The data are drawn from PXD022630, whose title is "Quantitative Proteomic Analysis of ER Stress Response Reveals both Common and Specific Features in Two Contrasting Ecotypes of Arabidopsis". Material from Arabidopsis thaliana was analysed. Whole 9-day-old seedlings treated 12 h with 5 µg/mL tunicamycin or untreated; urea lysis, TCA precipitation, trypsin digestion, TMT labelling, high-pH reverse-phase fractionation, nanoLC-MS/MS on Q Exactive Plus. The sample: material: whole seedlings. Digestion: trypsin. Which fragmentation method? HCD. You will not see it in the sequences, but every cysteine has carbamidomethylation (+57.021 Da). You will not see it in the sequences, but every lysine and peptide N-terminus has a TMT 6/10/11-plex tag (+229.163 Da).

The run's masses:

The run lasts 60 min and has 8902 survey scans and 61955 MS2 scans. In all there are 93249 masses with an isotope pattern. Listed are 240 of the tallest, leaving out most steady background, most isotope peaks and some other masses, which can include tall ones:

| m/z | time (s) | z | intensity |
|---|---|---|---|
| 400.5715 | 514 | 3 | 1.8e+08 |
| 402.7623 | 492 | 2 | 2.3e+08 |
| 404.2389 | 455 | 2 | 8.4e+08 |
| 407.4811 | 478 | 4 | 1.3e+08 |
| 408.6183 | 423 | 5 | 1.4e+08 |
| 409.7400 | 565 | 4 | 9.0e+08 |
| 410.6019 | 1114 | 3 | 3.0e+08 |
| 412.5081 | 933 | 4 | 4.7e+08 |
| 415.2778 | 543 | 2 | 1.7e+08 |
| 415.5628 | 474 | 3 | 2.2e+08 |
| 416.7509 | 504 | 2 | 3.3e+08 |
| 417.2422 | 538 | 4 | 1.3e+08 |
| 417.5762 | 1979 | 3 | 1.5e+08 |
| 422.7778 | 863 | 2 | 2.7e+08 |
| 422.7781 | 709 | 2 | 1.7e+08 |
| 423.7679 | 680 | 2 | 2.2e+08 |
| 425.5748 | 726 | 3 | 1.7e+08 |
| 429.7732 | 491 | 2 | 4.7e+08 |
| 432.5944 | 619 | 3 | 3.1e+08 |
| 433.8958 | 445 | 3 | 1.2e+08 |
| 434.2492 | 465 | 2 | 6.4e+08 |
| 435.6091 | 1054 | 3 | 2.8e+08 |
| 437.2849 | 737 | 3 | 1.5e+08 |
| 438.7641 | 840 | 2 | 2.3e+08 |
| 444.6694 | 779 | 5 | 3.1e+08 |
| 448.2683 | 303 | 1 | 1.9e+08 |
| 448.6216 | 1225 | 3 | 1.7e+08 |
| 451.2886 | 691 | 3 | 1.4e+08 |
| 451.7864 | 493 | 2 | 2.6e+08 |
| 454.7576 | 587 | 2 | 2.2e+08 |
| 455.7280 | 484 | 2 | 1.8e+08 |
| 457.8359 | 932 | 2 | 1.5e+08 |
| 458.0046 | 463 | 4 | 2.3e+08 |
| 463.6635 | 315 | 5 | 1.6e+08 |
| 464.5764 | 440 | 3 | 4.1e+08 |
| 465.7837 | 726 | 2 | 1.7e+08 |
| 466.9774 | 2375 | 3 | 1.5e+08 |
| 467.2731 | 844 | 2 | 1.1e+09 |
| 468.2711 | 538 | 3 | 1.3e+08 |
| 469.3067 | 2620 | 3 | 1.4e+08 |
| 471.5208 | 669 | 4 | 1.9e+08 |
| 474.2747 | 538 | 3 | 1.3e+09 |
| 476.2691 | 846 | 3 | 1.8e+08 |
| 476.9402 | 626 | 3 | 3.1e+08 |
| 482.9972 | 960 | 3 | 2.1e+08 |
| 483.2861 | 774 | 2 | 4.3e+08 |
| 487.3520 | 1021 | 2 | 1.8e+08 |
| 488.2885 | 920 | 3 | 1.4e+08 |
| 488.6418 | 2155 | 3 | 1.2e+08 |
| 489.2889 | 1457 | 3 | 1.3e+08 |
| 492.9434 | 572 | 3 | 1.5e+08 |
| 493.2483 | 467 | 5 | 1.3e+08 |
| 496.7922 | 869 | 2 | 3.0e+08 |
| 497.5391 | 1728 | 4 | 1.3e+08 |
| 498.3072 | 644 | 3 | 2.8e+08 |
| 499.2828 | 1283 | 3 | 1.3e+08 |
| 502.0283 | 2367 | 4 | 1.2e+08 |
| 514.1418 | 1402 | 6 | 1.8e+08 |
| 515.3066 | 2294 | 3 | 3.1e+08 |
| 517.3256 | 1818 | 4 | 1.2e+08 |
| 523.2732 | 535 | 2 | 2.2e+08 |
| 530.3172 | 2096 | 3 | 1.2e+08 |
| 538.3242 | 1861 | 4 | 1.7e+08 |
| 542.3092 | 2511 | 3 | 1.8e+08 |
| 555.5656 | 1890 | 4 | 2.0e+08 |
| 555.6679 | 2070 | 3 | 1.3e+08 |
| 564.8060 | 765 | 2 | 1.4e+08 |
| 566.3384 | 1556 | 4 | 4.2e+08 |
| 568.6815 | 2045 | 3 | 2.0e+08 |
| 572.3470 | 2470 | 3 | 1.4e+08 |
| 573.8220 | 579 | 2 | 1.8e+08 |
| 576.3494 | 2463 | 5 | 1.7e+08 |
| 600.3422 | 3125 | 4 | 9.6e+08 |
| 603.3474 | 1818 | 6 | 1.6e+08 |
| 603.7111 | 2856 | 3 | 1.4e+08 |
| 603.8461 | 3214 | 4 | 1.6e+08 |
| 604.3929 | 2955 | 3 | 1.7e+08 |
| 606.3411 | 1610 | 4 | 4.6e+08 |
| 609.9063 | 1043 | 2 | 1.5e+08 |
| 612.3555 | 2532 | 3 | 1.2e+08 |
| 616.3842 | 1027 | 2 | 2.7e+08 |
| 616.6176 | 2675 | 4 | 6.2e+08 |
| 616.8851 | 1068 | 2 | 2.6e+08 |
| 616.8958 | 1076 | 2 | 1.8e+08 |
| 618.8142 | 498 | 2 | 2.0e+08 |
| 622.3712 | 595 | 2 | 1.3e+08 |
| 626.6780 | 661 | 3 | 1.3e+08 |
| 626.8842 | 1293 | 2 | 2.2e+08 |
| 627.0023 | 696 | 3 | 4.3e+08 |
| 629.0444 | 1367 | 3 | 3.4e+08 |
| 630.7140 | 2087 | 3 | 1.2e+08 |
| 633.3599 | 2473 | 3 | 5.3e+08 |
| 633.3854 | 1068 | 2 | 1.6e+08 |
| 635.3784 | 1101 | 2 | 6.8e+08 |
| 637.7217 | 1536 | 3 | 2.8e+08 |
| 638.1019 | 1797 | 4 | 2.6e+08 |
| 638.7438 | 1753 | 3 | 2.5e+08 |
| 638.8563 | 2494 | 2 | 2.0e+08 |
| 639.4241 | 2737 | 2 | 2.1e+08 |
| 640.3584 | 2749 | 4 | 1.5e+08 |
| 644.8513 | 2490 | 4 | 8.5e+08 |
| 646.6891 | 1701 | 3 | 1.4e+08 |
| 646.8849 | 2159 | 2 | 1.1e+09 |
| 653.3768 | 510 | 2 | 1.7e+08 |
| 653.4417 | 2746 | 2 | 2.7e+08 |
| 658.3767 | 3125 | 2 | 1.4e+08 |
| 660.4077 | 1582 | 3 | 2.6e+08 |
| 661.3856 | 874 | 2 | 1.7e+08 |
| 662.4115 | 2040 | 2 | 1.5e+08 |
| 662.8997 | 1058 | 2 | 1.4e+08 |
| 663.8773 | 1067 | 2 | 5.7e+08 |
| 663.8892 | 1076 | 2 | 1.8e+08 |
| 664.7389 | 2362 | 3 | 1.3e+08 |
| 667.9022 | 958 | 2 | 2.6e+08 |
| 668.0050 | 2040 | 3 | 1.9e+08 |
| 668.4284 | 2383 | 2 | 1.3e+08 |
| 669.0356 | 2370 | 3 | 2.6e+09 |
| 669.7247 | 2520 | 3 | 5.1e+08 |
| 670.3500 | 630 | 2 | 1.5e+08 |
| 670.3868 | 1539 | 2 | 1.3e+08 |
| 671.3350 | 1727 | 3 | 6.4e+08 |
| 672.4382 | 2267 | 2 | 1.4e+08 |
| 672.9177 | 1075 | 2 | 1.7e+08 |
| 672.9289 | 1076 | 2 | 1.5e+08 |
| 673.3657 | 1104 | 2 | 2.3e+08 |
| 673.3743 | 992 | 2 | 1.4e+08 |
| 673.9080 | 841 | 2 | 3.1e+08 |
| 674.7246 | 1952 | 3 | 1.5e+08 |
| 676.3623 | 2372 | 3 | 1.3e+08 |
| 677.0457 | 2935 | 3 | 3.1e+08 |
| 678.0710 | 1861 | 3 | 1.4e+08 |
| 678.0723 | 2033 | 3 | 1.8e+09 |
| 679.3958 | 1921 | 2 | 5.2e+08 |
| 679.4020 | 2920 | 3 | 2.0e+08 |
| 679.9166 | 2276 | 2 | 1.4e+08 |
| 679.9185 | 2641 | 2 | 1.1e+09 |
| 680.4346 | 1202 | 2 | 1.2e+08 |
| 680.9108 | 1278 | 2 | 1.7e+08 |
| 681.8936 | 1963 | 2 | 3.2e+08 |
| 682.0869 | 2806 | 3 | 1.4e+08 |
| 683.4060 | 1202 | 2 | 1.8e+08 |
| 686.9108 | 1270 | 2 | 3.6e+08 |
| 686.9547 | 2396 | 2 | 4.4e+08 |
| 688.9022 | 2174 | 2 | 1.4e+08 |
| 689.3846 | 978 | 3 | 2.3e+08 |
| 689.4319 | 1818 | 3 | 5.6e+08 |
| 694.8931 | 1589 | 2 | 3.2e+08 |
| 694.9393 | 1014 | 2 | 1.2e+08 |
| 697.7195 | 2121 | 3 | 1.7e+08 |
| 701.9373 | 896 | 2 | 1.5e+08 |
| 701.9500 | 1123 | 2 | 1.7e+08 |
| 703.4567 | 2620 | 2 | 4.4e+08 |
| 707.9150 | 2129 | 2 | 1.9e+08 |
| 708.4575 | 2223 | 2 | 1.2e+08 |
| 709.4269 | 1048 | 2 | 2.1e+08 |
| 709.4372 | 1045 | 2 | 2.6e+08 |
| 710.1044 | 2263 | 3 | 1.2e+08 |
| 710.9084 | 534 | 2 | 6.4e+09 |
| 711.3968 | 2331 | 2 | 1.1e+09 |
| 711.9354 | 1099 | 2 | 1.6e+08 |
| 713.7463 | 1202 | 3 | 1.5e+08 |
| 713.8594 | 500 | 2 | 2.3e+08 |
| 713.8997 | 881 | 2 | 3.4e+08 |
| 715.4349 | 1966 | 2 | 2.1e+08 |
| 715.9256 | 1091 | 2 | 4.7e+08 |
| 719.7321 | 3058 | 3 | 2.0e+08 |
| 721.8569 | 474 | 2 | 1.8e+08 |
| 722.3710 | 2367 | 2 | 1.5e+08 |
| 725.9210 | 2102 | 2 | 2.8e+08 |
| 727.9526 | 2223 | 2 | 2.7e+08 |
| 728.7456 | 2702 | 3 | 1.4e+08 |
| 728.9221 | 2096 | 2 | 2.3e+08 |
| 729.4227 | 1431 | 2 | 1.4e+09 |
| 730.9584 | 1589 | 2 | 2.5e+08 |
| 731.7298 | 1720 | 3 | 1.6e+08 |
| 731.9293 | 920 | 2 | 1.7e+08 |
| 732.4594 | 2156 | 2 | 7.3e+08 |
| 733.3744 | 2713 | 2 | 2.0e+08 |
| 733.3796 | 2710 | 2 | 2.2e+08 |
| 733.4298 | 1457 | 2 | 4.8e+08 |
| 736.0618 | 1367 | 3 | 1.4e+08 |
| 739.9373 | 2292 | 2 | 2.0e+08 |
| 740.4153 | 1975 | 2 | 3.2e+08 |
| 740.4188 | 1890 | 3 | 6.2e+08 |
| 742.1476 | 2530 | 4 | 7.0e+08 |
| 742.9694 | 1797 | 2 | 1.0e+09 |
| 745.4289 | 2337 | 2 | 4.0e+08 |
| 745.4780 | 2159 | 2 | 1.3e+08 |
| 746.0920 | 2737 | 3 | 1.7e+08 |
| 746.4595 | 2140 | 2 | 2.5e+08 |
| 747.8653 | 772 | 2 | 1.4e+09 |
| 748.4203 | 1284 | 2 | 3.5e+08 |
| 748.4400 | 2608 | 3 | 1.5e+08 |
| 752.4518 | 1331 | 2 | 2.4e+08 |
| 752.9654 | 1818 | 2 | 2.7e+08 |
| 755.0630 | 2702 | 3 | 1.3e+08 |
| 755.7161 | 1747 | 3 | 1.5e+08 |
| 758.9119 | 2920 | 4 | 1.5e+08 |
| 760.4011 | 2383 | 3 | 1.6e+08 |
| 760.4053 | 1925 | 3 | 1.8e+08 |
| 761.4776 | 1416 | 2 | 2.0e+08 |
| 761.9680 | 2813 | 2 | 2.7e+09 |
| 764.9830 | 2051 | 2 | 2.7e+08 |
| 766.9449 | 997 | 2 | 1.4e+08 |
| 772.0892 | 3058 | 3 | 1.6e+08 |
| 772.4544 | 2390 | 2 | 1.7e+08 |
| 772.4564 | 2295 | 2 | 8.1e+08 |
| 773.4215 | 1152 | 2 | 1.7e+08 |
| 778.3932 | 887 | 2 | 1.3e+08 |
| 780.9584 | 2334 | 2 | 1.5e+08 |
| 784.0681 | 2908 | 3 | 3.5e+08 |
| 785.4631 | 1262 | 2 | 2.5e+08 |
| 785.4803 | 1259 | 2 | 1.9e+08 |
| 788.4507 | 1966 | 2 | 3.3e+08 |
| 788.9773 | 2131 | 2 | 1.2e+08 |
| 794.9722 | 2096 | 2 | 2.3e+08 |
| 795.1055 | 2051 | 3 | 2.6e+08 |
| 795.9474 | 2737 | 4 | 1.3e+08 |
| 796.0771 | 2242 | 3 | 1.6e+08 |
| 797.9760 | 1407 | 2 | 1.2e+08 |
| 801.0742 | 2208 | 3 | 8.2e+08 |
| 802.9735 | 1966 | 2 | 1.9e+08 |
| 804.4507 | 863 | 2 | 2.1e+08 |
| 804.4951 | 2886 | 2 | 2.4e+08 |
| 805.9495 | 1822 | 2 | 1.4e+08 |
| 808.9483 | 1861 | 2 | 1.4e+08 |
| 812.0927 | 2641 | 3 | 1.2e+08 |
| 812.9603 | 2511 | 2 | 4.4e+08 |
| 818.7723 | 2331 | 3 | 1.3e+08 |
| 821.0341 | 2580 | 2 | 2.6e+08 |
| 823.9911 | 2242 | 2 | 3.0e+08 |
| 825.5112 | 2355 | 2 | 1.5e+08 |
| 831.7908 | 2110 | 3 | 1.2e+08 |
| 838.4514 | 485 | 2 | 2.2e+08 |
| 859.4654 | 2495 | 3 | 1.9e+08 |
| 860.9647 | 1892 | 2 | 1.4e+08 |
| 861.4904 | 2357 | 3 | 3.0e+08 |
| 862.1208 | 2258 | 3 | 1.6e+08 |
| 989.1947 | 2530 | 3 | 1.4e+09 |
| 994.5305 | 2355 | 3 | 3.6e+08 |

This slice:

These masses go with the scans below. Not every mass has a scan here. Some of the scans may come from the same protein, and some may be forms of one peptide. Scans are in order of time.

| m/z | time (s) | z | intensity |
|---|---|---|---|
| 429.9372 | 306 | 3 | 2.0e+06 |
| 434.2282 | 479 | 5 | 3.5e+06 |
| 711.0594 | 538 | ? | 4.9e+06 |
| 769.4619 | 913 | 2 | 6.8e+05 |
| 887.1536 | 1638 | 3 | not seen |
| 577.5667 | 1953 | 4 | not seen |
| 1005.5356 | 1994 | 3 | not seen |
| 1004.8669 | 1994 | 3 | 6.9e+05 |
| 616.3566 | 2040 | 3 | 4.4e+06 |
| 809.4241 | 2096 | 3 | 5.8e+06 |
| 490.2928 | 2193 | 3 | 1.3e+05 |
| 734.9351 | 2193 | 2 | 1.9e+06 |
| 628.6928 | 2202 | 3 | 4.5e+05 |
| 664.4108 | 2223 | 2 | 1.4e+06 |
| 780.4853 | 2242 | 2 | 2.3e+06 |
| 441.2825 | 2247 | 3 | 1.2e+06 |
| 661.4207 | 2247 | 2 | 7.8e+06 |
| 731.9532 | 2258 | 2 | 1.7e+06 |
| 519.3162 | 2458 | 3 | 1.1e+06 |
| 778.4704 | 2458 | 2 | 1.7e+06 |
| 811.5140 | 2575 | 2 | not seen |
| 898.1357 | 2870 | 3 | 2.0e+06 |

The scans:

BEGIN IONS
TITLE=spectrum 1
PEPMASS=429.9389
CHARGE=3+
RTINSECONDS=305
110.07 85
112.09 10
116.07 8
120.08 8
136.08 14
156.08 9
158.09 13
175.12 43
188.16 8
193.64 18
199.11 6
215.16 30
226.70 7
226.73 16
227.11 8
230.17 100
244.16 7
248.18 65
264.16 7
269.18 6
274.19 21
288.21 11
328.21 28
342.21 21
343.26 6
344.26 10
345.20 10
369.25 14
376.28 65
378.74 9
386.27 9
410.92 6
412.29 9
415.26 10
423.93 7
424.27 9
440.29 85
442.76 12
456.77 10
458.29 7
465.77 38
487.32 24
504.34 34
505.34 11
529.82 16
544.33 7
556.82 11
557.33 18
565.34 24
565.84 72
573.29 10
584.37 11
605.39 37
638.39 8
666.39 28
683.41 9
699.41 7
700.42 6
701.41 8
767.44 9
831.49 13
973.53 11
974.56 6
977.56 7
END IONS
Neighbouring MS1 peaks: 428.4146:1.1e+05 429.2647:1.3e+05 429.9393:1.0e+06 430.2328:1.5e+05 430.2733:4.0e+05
Ion assignments: y1 = 376.28; y2 = 504.34; y3 = 605.39; y5 = 831.49; b1 = 386.27; b1^2 = 193.64; b4 = 683.41; b4^2 = 342.21; b6^2 = 456.77; y2-NH3 = 487.32; y2-NH3^2 = 244.16; y6-H2O^2 = 442.76; b2-NH3 = 440.29; b3-NH3^2 = 269.18; b4-NH3 = 666.39; b5-NH3 = 767.44; precursor-H2O^3 = 423.93; precursor-NH3^3 = 424.27; imm R-NH3 = 112.09; cleaved tag = 230.17
Sequence: RAPETQK - 0.99

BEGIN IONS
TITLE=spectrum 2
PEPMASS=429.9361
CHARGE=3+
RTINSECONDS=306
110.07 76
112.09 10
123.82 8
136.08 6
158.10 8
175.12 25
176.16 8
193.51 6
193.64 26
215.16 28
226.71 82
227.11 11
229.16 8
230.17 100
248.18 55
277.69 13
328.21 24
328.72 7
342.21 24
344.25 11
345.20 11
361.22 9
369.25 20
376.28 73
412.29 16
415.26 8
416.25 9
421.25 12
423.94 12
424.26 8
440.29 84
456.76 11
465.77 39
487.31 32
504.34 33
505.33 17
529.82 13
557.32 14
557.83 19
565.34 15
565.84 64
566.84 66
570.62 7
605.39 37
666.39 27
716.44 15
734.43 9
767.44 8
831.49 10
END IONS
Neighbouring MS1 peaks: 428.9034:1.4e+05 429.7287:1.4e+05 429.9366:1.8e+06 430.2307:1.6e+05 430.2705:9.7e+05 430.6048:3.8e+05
Same precursor as scan 1 and at about the same time. Recurring here: scan 1's b1^2, b4^2, b6^2, y1, y2, y3 and y5.
Ion assignments: y1 = 376.28; y2 = 504.34; y3 = 605.39; y4 = 734.43; y5 = 831.49; y5^2 = 416.25; b1^2 = 193.64; b2^2 = 229.16; b3^2 = 277.69; b4^2 = 342.21; b6^2 = 456.76; y2-NH3 = 487.31; b2-NH3 = 440.29; b4-NH3 = 666.39; b5-NH3 = 767.44; precursor-H2O^3 = 423.94; precursor-NH3^3 = 424.26; imm R-NH3 = 112.09; cleaved tag = 230.17; y2 isotope = 505.33
Sequence: RAPETQK - 0.99

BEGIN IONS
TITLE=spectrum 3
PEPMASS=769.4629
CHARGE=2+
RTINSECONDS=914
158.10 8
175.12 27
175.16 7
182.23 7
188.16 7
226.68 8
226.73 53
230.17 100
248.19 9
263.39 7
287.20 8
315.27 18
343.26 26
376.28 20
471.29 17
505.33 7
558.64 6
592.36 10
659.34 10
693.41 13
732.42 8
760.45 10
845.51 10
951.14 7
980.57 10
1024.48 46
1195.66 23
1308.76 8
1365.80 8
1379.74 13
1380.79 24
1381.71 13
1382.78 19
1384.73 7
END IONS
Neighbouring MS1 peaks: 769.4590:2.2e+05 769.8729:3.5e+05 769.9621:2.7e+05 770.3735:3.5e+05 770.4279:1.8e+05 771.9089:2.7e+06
Ion assignments: y1 = 376.28; y2 = 505.33; y3 = 592.36; y4 = 693.41; y7 = 980.57; y9 = 1195.66; b1 = 343.26; b5 = 732.42; b6 = 845.51; a1 = 315.27; precursor-H2O^2 = 760.45; cleaved tag = 230.17
Sequence: ISQSSLTSEK - 0.99

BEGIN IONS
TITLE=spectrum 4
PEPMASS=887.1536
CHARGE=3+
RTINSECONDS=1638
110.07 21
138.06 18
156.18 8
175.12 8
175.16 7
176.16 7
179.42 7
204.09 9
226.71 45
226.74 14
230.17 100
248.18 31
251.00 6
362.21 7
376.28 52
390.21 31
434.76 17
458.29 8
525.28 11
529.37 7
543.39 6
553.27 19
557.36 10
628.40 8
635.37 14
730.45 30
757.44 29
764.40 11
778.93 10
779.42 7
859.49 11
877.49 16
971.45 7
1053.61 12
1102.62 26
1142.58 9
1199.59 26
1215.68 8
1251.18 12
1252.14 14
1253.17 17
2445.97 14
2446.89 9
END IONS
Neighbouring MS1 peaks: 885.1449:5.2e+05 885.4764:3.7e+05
Ion assignments: y1 = 376.28; y4 = 635.37; y5 = 764.40; y6 = 877.49; y8 = 1102.62; y9^2 = 730.45; y15^2 = 1053.61; b1 = 390.21; b2 = 553.27; b6 = 971.45; b8 = 1199.59; b9^2 = 778.93; y6-H2O = 859.49; y10-NH3^2 = 779.42; a1 = 362.21; a2 = 525.28; cleaved tag = 230.17
Sequence: CYPSSFIDKPQIESGDK with an M+1 precursor - 0.99

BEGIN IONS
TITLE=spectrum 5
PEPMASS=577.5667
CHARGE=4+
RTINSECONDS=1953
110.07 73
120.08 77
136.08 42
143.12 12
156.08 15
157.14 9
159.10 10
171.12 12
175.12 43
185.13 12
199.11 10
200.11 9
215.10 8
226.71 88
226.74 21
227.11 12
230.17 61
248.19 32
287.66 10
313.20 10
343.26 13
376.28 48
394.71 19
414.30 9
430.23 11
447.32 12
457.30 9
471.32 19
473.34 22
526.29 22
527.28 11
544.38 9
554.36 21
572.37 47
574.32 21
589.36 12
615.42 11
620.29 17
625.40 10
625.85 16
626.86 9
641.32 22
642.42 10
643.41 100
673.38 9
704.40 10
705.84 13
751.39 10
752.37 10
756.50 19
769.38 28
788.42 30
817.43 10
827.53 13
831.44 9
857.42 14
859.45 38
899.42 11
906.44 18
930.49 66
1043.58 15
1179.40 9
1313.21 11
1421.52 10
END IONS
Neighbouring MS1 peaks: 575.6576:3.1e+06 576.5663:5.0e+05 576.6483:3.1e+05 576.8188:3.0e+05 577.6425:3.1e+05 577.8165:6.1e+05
Ion assignments: y1 = 175.12; y4 = 526.29; y5 = 641.32; y6 = 769.38; y7 = 906.44; y10^2 = 620.29; b2 = 414.30; b3 = 471.32; b4 = 572.37; b5 = 643.41; b6 = 756.50; b7 = 827.53; b18^3 = 673.38; y16-H2O^2 = 859.45; b4-H2O = 554.36; b5-H2O = 625.40; a4 = 544.38; a5 = 615.42; int(LG-CO) = 143.12; int(AL-CO) = 157.14; int(LG) = 171.12; int(AL) = 185.13; int(AAG) = 200.11; int(DV) = 215.10; imm H = 110.07; imm F = 120.08; cleaved tag = 230.17
Sequence: ALGTALAAGIADFHQDVHDR - 0.98

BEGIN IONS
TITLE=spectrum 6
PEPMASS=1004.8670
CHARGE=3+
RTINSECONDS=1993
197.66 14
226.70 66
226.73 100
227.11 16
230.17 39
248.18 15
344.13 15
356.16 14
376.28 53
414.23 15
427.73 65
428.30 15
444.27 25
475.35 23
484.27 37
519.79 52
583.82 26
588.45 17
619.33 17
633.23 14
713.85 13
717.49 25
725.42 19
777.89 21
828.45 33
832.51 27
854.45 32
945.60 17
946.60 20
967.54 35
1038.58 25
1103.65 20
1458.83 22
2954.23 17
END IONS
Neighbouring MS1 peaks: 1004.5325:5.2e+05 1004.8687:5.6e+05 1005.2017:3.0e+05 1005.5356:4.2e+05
Ion assignments: y1 = 376.28; y2 = 475.35; y3 = 588.45; y4 = 717.49; y5 = 832.51; y6 = 945.60; y8 = 1103.65; y11 = 1458.83; b2 = 428.30; b4 = 725.42; b5 = 854.45; b5^2 = 427.73; b6 = 967.54; b6^2 = 484.27; b7 = 1038.58; b7^2 = 519.79; b8^2 = 583.82; b9^2 = 619.33; b12^2 = 777.89; int(PE) = 227.11; int(PEE) = 356.16; cleaved tag = 230.17
Sequence: VVCHELAQASN[Deamidated]DPEESAIDELVK - 0.55 or VVCHELAQASNDPEESAIDELVK with an M+1 precursor - 0.35

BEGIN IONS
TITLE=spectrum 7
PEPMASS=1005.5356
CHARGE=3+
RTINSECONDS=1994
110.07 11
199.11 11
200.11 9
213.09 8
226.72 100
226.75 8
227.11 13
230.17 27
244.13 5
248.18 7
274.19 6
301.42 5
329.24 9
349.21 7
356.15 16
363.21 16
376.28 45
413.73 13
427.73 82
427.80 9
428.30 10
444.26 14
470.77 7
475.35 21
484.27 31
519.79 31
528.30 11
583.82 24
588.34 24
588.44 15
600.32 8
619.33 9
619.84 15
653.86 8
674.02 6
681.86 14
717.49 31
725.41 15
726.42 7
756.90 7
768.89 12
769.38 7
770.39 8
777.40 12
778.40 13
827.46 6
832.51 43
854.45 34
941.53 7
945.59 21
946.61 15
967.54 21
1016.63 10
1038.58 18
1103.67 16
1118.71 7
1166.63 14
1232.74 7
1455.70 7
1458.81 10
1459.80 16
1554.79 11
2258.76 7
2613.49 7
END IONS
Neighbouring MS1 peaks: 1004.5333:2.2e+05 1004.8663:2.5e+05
Ion assignments: y1 = 376.28; y2 = 475.35; y3 = 588.44; y4 = 717.49; y5 = 832.51; y6 = 945.59; y7 = 1016.63; y8 = 1103.67; y11 = 1458.81; b1 = 329.24; b2 = 428.30; b3 = 588.34; b4 = 725.41; b4^2 = 363.21; b5 = 854.45; b5^2 = 427.73; b6 = 967.54; b6^2 = 484.27; b7 = 1038.58; b7^2 = 519.79; b8 = 1166.63; b8^2 = 583.82; b9^2 = 619.33; b12^2 = 777.40; y12-H2O^2 = 778.40; b10-H2O^2 = 653.86; b12-NH3^2 = 768.89; int(PE-CO) = 199.11; int(AQ) = 200.11; int(DP) = 213.09; int(PE) = 227.11; int(PEE) = 356.15; imm H = 110.07; cleaved tag = 230.17; b9^2 isotope = 619.84; b4 isotope = 726.42; b12-NH3^2 isotope = 769.38; y6 isotope = 946.61; y11 isotope = 1459.80
Sequence: VVCHELAQASNDPEESAIDELVK with an M+3 precursor - 0.95

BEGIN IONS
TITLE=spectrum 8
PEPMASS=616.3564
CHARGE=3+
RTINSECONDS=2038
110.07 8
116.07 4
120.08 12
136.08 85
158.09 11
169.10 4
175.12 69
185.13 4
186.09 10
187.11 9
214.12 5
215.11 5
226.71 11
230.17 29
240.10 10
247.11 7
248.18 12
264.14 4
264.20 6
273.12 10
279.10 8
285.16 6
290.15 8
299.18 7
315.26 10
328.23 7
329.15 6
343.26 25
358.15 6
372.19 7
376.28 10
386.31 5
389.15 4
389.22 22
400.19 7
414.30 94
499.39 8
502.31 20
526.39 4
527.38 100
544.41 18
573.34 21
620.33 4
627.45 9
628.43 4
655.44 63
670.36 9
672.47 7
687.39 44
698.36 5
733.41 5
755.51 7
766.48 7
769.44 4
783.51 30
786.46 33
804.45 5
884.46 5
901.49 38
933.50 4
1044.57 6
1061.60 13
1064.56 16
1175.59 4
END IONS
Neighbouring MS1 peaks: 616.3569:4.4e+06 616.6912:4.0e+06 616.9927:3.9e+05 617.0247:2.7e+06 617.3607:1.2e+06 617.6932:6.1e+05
Ion assignments: y1 = 175.12; y2 = 290.15; y3 = 389.22; y4 = 502.31; y5 = 573.34; y6 = 687.39; y7 = 786.46; y8 = 901.49; y9 = 1064.56; b1 = 343.26; b2 = 414.30; b3 = 527.38; b4 = 655.44; b5 = 783.51; b7 = 1061.60; y1-NH3 = 158.09; y2-NH3 = 273.12; y3-NH3 = 372.19; y6-NH3 = 670.36; y8-NH3 = 884.46; y10-NH3 = 1175.59; b5-NH3 = 766.48; b7-NH3 = 1044.57; a1 = 315.26; a3 = 499.39; a4 = 627.45; a5 = 755.51; int(AL) = 185.13; int(NA) = 186.09; int(DV-CO) = 187.11; int(VN) = 214.12; int(DV) = 215.11; int(YD) = 279.10; int(VNA) = 285.16; int(NAI) = 299.18; int(DVN) = 329.15; int(DVNA) = 400.19; imm Y = 136.08; cleaved tag = 230.17
Sequence: IALQQYDVNAIVDR - 0.99

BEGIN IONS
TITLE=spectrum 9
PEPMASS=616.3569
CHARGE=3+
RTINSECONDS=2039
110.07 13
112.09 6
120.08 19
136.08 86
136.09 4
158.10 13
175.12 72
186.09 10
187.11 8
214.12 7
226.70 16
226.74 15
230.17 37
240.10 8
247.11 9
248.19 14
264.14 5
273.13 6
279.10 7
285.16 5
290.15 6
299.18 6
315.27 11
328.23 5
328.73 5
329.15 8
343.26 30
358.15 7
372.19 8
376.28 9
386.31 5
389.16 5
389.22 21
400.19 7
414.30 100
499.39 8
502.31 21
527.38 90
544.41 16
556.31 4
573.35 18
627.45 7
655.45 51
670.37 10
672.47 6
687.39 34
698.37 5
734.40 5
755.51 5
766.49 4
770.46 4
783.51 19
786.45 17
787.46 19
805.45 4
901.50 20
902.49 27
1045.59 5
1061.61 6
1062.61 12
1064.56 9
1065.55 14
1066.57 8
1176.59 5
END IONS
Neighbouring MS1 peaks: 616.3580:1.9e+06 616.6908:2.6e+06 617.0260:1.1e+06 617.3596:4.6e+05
The same precursor as scan 8 and at about the same time. Recurring here: scan 8's y2, y3, y4, y5, y6, y7, y8 and y9.
Ion assignments: y1 = 175.12; y2 = 290.15; y3 = 389.22; y4 = 502.31; y5 = 573.35; y6 = 687.39; y7 = 786.45; y8 = 901.50; y9 = 1064.56; b1 = 343.26; b2 = 414.30; b3 = 527.38; b4 = 655.45; b5 = 783.51; b7 = 1061.61; y1-NH3 = 158.10; y2-NH3 = 273.13; y3-NH3 = 372.19; y5-NH3 = 556.31; y6-NH3 = 670.37; b5-NH3 = 766.49; a1 = 315.27; a2 = 386.31; a3 = 499.39; a4 = 627.45; a5 = 755.51; int(NA) = 186.09; int(VN) = 214.12; int(YD) = 279.10; int(VNA) = 285.16; int(NAI) = 299.18; int(DVN) = 329.15; int(DVNA) = 400.19; imm R-NH3 = 112.09; imm Y = 136.08; cleaved tag = 230.17
Sequence: IALQQYDVNAIVDR - 0.99

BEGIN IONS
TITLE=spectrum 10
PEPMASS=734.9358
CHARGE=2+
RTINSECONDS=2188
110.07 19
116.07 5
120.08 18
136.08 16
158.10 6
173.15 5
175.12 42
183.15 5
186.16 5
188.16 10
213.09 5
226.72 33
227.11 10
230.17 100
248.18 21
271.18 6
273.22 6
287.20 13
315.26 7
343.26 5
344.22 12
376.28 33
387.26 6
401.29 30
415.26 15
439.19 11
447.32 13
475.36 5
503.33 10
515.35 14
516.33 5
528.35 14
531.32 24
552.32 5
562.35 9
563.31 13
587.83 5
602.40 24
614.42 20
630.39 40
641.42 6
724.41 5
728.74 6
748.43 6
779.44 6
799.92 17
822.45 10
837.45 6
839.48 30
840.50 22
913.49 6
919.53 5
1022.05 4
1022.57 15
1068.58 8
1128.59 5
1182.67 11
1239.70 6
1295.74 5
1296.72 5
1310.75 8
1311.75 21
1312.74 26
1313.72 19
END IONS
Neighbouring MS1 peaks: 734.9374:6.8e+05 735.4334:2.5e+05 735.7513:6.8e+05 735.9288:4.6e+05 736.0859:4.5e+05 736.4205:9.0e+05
Ion assignments: y1 = 175.12; y3 = 401.29; y4 = 516.33; y7 = 839.48; y10 = 1182.67; b1 = 287.20; b3 = 531.32; b4 = 630.39; b8 = 1068.58; y1-NH3 = 158.10; y2-NH3 = 271.18; y6-H2O = 724.41; y7-NH3 = 822.45; a3 = 503.33; a4 = 602.40; int(PPED) = 439.19; imm F = 120.08; cleaved tag = 230.17
Sequence: GPFVPPEDLLR - 0.99

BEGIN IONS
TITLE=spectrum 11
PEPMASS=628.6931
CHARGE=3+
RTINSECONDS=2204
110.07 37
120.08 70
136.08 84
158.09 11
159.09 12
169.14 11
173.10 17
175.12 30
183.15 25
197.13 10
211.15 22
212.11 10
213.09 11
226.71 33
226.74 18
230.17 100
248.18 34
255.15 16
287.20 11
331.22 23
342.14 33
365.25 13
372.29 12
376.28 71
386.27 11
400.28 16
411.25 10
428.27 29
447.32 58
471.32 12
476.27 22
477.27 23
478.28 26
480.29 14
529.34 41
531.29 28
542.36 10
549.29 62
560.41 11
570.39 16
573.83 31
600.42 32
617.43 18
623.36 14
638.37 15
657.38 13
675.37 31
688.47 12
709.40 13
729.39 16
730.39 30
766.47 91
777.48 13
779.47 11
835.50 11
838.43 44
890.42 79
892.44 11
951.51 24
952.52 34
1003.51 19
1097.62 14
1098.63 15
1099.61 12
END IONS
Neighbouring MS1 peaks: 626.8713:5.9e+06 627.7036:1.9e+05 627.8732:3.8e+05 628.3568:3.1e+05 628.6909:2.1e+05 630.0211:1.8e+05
Ion assignments: no assignments
Sequence: no confident match

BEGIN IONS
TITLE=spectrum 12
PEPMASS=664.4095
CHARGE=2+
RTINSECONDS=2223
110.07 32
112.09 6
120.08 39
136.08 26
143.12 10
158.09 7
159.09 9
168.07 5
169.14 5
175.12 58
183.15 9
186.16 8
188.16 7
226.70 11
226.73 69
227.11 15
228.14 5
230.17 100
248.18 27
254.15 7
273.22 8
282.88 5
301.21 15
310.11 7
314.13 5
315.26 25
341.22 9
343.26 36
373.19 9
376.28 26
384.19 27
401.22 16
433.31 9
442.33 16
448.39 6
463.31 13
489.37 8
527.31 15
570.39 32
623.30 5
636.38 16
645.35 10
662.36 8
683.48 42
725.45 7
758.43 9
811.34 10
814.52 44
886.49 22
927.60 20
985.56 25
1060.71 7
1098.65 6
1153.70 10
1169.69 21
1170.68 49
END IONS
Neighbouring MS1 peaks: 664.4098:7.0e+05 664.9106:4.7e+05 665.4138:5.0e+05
Ion assignments: y1 = 175.12; y3 = 401.22; y5 = 645.35; y6 = 758.43; y7 = 886.49; y8 = 985.56; b1 = 343.26; b2 = 442.33; b3 = 570.39; b4 = 683.48; b5 = 814.52; b6 = 927.60; b8 = 1153.70; y1-NH3 = 158.09; y3-NH3 = 384.19; a1 = 315.26; int(VQL) = 341.22; int(QLM) = 373.19; imm R-NH3 = 112.09; cleaved tag = 230.17
Sequence: LVQLMLPER - 0.99

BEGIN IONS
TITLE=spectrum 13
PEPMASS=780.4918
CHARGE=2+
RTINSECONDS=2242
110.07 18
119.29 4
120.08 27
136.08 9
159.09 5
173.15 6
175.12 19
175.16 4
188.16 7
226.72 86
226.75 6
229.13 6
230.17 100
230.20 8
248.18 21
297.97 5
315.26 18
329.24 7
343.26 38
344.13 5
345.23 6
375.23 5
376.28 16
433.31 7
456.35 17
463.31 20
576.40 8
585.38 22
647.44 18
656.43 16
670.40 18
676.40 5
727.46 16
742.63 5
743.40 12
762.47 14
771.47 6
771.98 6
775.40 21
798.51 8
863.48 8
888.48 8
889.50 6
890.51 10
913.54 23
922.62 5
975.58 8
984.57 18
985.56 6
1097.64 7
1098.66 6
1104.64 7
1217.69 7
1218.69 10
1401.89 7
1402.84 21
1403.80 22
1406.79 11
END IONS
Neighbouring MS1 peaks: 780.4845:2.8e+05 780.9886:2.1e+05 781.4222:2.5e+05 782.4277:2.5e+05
Ion assignments: y1 = 376.28; y2 = 463.31; y3 = 576.40; y4 = 647.44; y5 = 762.47; y8 = 975.58; y9 = 1104.64; y10 = 1217.69; b1 = 343.26; b2 = 456.35; b3 = 585.38; b4 = 656.43; b5 = 727.46; b6 = 798.51; b7 = 913.54; b8 = 984.57; b9 = 1097.64; a1 = 315.26; precursor-H2O^2 = 771.47; precursor-NH3^2 = 771.98; cleaved tag = 230.17; b8 isotope = 985.56; y10 isotope = 1218.69
Sequence: LLEAAADAISK - 0.99

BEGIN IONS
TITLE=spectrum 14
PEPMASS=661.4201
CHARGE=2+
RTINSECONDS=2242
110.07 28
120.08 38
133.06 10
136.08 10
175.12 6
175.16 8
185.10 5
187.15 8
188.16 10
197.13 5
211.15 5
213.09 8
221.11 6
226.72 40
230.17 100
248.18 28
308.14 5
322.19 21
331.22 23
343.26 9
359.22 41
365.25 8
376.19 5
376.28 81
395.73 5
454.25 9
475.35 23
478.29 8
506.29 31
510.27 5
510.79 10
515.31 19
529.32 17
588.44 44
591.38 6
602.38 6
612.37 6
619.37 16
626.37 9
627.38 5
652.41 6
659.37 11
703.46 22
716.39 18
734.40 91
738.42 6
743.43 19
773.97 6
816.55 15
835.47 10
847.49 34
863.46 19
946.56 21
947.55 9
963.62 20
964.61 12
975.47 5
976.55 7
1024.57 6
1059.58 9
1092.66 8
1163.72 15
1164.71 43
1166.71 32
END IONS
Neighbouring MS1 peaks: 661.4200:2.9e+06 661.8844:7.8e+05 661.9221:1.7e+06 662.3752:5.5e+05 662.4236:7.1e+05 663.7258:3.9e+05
Ion assignments: y1 = 376.28; y2 = 475.35; y3 = 588.44; y4 = 703.46; y5 = 816.55; y6 = 963.62; b1 = 359.22; b2 = 506.29; b3 = 619.37; b4 = 734.40; b5 = 847.49; b6 = 946.56; b4-H2O = 716.39; a1 = 331.22; a2 = 478.29; a3 = 591.38; precursor-H2O^2 = 652.41; int(FLD) = 376.19; imm F = 120.08; cleaved tag = 230.17; b6 isotope = 947.55; y6 isotope = 964.61
Sequence: EFLDLVK - 0.99

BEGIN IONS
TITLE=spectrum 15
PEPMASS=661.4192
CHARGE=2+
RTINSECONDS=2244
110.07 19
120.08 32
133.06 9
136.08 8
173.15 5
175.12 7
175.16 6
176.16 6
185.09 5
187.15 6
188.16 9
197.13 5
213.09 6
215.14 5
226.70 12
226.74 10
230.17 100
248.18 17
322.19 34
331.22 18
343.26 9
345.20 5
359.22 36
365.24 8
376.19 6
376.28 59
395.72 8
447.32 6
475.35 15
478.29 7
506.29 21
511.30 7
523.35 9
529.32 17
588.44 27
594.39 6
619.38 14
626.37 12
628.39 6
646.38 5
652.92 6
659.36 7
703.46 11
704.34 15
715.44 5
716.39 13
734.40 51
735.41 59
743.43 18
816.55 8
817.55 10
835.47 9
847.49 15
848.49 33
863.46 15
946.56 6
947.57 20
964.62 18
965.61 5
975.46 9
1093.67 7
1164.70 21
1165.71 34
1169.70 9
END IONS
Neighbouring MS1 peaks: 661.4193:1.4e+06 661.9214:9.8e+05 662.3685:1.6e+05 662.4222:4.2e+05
Same precursor as scan 14 and at about the same time. Recurring here: that scan's b4, b5, b6, y1, y2, y3, y4 and y5.
Ion assignments: y1 = 376.28; y2 = 475.35; y3 = 588.44; y4 = 703.46; y5 = 816.55; b1 = 359.22; b2 = 506.29; b3 = 619.38; b4 = 734.40; b5 = 847.49; b6 = 946.56; b4-H2O = 716.39; a1 = 331.22; a2 = 478.29; int(FLD) = 376.19; imm F = 120.08; cleaved tag = 230.17
Sequence: EFLDLVK - 0.99

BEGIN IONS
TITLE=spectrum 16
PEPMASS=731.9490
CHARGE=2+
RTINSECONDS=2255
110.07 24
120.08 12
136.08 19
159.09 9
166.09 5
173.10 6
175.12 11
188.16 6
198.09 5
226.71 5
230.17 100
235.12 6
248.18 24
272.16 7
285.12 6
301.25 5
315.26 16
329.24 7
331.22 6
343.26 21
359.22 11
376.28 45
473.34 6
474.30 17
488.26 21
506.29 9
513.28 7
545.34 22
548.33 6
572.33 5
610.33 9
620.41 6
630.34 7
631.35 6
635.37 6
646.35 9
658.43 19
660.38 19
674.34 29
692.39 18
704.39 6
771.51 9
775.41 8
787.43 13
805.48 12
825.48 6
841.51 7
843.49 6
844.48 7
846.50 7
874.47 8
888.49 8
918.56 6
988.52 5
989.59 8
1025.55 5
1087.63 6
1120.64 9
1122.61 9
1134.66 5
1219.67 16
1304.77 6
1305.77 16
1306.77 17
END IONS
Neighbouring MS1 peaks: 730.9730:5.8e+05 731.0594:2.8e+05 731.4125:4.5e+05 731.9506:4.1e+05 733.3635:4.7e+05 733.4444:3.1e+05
Ion assignments: y1 = 376.28; y3 = 548.33; y4 = 635.37; y5 = 692.39; y6 = 805.48; y7 = 918.56; y8 = 989.59; y9 = 1120.64; b1 = 343.26; b2 = 474.30; b3 = 545.34; b4 = 658.43; b5 = 771.51; b9 = 1087.63; a1 = 315.26; cleaved tag = 230.17
Sequence: IMALLGSGDK - 0.99

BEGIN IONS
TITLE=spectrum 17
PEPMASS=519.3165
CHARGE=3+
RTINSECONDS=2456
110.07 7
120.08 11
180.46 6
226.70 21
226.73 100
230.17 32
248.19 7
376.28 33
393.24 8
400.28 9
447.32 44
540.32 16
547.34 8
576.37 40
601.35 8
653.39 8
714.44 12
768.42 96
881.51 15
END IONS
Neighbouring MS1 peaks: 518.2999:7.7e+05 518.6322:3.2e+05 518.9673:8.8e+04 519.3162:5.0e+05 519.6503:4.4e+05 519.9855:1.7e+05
Ion assignments: y1 = 376.28; y2 = 447.32; y3 = 576.37; b1 = 393.24; b2 = 540.32; b3 = 653.39; b4 = 768.42; b5 = 881.51; imm F = 120.08; cleaved tag = 230.17
Sequence: YFIDIVEAK - 0.99

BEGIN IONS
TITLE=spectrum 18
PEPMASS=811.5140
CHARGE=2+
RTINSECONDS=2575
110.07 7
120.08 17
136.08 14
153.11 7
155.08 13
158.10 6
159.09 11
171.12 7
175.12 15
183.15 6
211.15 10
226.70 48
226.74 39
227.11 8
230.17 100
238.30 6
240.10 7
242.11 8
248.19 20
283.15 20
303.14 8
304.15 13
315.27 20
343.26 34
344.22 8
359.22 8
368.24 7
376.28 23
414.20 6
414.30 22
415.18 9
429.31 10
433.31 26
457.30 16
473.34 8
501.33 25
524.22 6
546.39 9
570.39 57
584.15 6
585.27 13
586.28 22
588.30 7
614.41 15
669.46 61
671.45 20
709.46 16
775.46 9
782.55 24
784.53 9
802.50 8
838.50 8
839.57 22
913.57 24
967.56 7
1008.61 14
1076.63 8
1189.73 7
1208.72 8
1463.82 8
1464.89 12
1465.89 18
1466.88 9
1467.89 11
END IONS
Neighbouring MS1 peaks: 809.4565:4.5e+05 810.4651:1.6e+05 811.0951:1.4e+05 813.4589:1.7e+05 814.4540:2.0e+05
Ion assignments: y1 = 376.28; y2 = 433.31; y3 = 546.39; y4 = 709.46; y5 = 838.50; y7 = 1008.61; y9 = 1208.72; b1 = 343.26; b2 = 414.30; b3 = 501.33; b4 = 614.41; b5 = 671.45; b6 = 784.53; b7 = 913.57; b8 = 1076.63; b9 = 1189.73; a1 = 315.27; a3 = 473.34; precursor-H2O^2 = 802.50; imm Y = 136.08; cleaved tag = 230.17
Sequence: LASLGLEYLGK - 0.99

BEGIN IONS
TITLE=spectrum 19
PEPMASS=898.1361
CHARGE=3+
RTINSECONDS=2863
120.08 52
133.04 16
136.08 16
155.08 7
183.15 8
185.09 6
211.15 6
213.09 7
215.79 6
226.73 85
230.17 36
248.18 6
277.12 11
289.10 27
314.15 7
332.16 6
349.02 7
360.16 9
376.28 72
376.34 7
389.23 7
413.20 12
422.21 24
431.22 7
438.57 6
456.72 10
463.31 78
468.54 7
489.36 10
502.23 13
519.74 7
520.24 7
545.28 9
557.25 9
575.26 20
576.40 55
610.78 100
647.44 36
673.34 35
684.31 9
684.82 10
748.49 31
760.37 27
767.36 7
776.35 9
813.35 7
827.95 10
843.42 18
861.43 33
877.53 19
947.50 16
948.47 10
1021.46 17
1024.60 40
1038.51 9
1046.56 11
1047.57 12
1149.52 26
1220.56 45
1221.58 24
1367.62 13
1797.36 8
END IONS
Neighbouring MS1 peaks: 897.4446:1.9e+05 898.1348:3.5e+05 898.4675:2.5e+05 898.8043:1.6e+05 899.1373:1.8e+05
Ion assignments: y1 = 376.28; y2 = 463.31; y3 = 576.40; y4 = 647.44; y5 = 748.49; y6 = 877.53; y7 = 1024.60; b3 = 545.28; b4 = 673.34; b5 = 760.37; b6 = 861.43; b7 = 1021.46; b8 = 1149.52; b9 = 1220.56; b10 = 1367.62; y13-NH3^2 = 827.95; b6-H2O = 843.42; int(FE) = 277.12; int(CQ) = 289.10; imm F = 120.08; imm C(cam) = 133.04; cleaved tag = 230.17; b9 isotope = 1221.58
Sequence: ADEQSTCQAFTTVFETALSK - 0.99

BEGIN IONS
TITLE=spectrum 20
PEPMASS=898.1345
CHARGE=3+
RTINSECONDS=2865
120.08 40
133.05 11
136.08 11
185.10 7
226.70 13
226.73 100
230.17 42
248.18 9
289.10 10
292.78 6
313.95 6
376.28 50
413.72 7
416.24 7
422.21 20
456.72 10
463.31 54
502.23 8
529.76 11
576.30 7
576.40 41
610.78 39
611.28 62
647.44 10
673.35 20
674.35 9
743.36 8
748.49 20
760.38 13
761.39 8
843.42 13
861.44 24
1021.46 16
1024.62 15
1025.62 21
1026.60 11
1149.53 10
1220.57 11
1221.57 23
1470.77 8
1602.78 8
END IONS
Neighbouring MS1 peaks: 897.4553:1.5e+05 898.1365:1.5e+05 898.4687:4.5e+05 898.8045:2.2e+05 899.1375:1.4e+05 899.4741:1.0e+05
Same precursor as scan 19 and at about the same time. The peaks in common include scan 19's b8, b9, y1, y2, y3, y4, y5 and y7.
Ion assignments: y1 = 376.28; y2 = 463.31; y3 = 576.40; y4 = 647.44; y5 = 748.49; y7 = 1024.62; b2 = 416.24; b4 = 673.35; b5 = 760.38; b6 = 861.44; b7 = 1021.46; b8 = 1149.53; b9 = 1220.57; b5-NH3 = 743.36; b6-H2O = 843.42; int(CQ) = 289.10; imm F = 120.08; imm C(cam) = 133.05; cleaved tag = 230.17; b4 isotope = 674.35
Sequence: ADEQSTCQAFTTVFETALSK - 0.99

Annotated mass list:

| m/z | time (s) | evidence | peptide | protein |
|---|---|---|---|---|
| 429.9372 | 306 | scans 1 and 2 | RAPETQK | BETAA-AD |
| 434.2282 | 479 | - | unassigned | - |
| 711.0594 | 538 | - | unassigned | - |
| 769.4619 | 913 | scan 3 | ISQSSLTSEK | Uncharacterized protein (A0A5S9XIU0) |
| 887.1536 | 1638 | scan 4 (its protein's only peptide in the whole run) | CYPSSFIDKPQIESGDK with an M+1 precursor | hypothetical protein (A0A7G2F3Z3) (rests on one peptide) |
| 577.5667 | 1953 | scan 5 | ALGTALAAGIADFHQDVHDR | BETAA-AD |
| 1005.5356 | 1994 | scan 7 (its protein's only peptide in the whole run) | VVCHELAQASNDPEESAIDELVK with an M+3 precursor | MOR1 (rests on one peptide) |
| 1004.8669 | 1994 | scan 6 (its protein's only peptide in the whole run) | VVCHELAQASN[Deamidated]DPEESAIDELVK (uncertain) | MOR1 (rests on one peptide) |
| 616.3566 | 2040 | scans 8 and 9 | IALQQYDVNAIVDR | BETAA-AD |
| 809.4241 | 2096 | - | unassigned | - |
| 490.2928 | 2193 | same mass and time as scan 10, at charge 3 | GPFVPPEDLLR | Uncharacterized protein (A0A5S9XIU0) |
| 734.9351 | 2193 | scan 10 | GPFVPPEDLLR | Uncharacterized protein (A0A5S9XIU0) |
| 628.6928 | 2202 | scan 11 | unassigned | - |
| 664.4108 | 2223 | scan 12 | LVQLMLPER | Uncharacterized protein (A0A5S9XIU0) |
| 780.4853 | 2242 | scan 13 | LLEAAADAISK | At1g31730 |
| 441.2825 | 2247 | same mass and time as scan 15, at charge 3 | EFLDLVK | At1g31730 |
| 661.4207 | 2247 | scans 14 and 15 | EFLDLVK | At1g31730 |
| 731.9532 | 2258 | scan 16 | IMALLGSGDK | At1g31730 |
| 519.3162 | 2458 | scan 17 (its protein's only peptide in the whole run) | YFIDIVEAK | hypothetical protein (A0A7G2F3Z3) (rests on one peptide) |
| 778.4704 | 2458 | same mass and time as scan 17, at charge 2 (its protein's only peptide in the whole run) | YFIDIVEAK | hypothetical protein (A0A7G2F3Z3) (rests on one peptide) |
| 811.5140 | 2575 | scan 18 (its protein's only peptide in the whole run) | LASLGLEYLGK | Methyltransferase type 12 domain-containing protein (A0A384KRQ5) (rests on one peptide) |
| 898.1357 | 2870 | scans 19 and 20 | ADEQSTCQAFTTVFETALSK | BETAA-AD |

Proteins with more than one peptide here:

- Scans 1, 2, 5, 8, 9, 19 and 20: 4 peptides of Beta-adaptin-like protein A (BETAA-AD, Q9LDK9). These scans cover residues 400-413, 516-542 and 818-837 of its 841 residues.
- Scans 3, 10 and 12: 3 peptides of Uncharacterized protein (C24_LOCUS15019, A0A5S9XIU0). These scans cover residues 283-291, 599-608 and 1193-1203 of its 1614 residues.
- Scans 4 and 17: 2 peptides of hypothetical protein (AT9943_LOCUS17890, A0A7G2F3Z3). These scans cover residues 19-35 and 157-165 of its 561 residues.
- Scans 13, 14, 15 and 16: 3 peptides of AP-4 complex subunit epsilon (At1g31730, Q8L7A9). These scans cover residues 24-30, 269-278 and 322-332 of its 938 residues.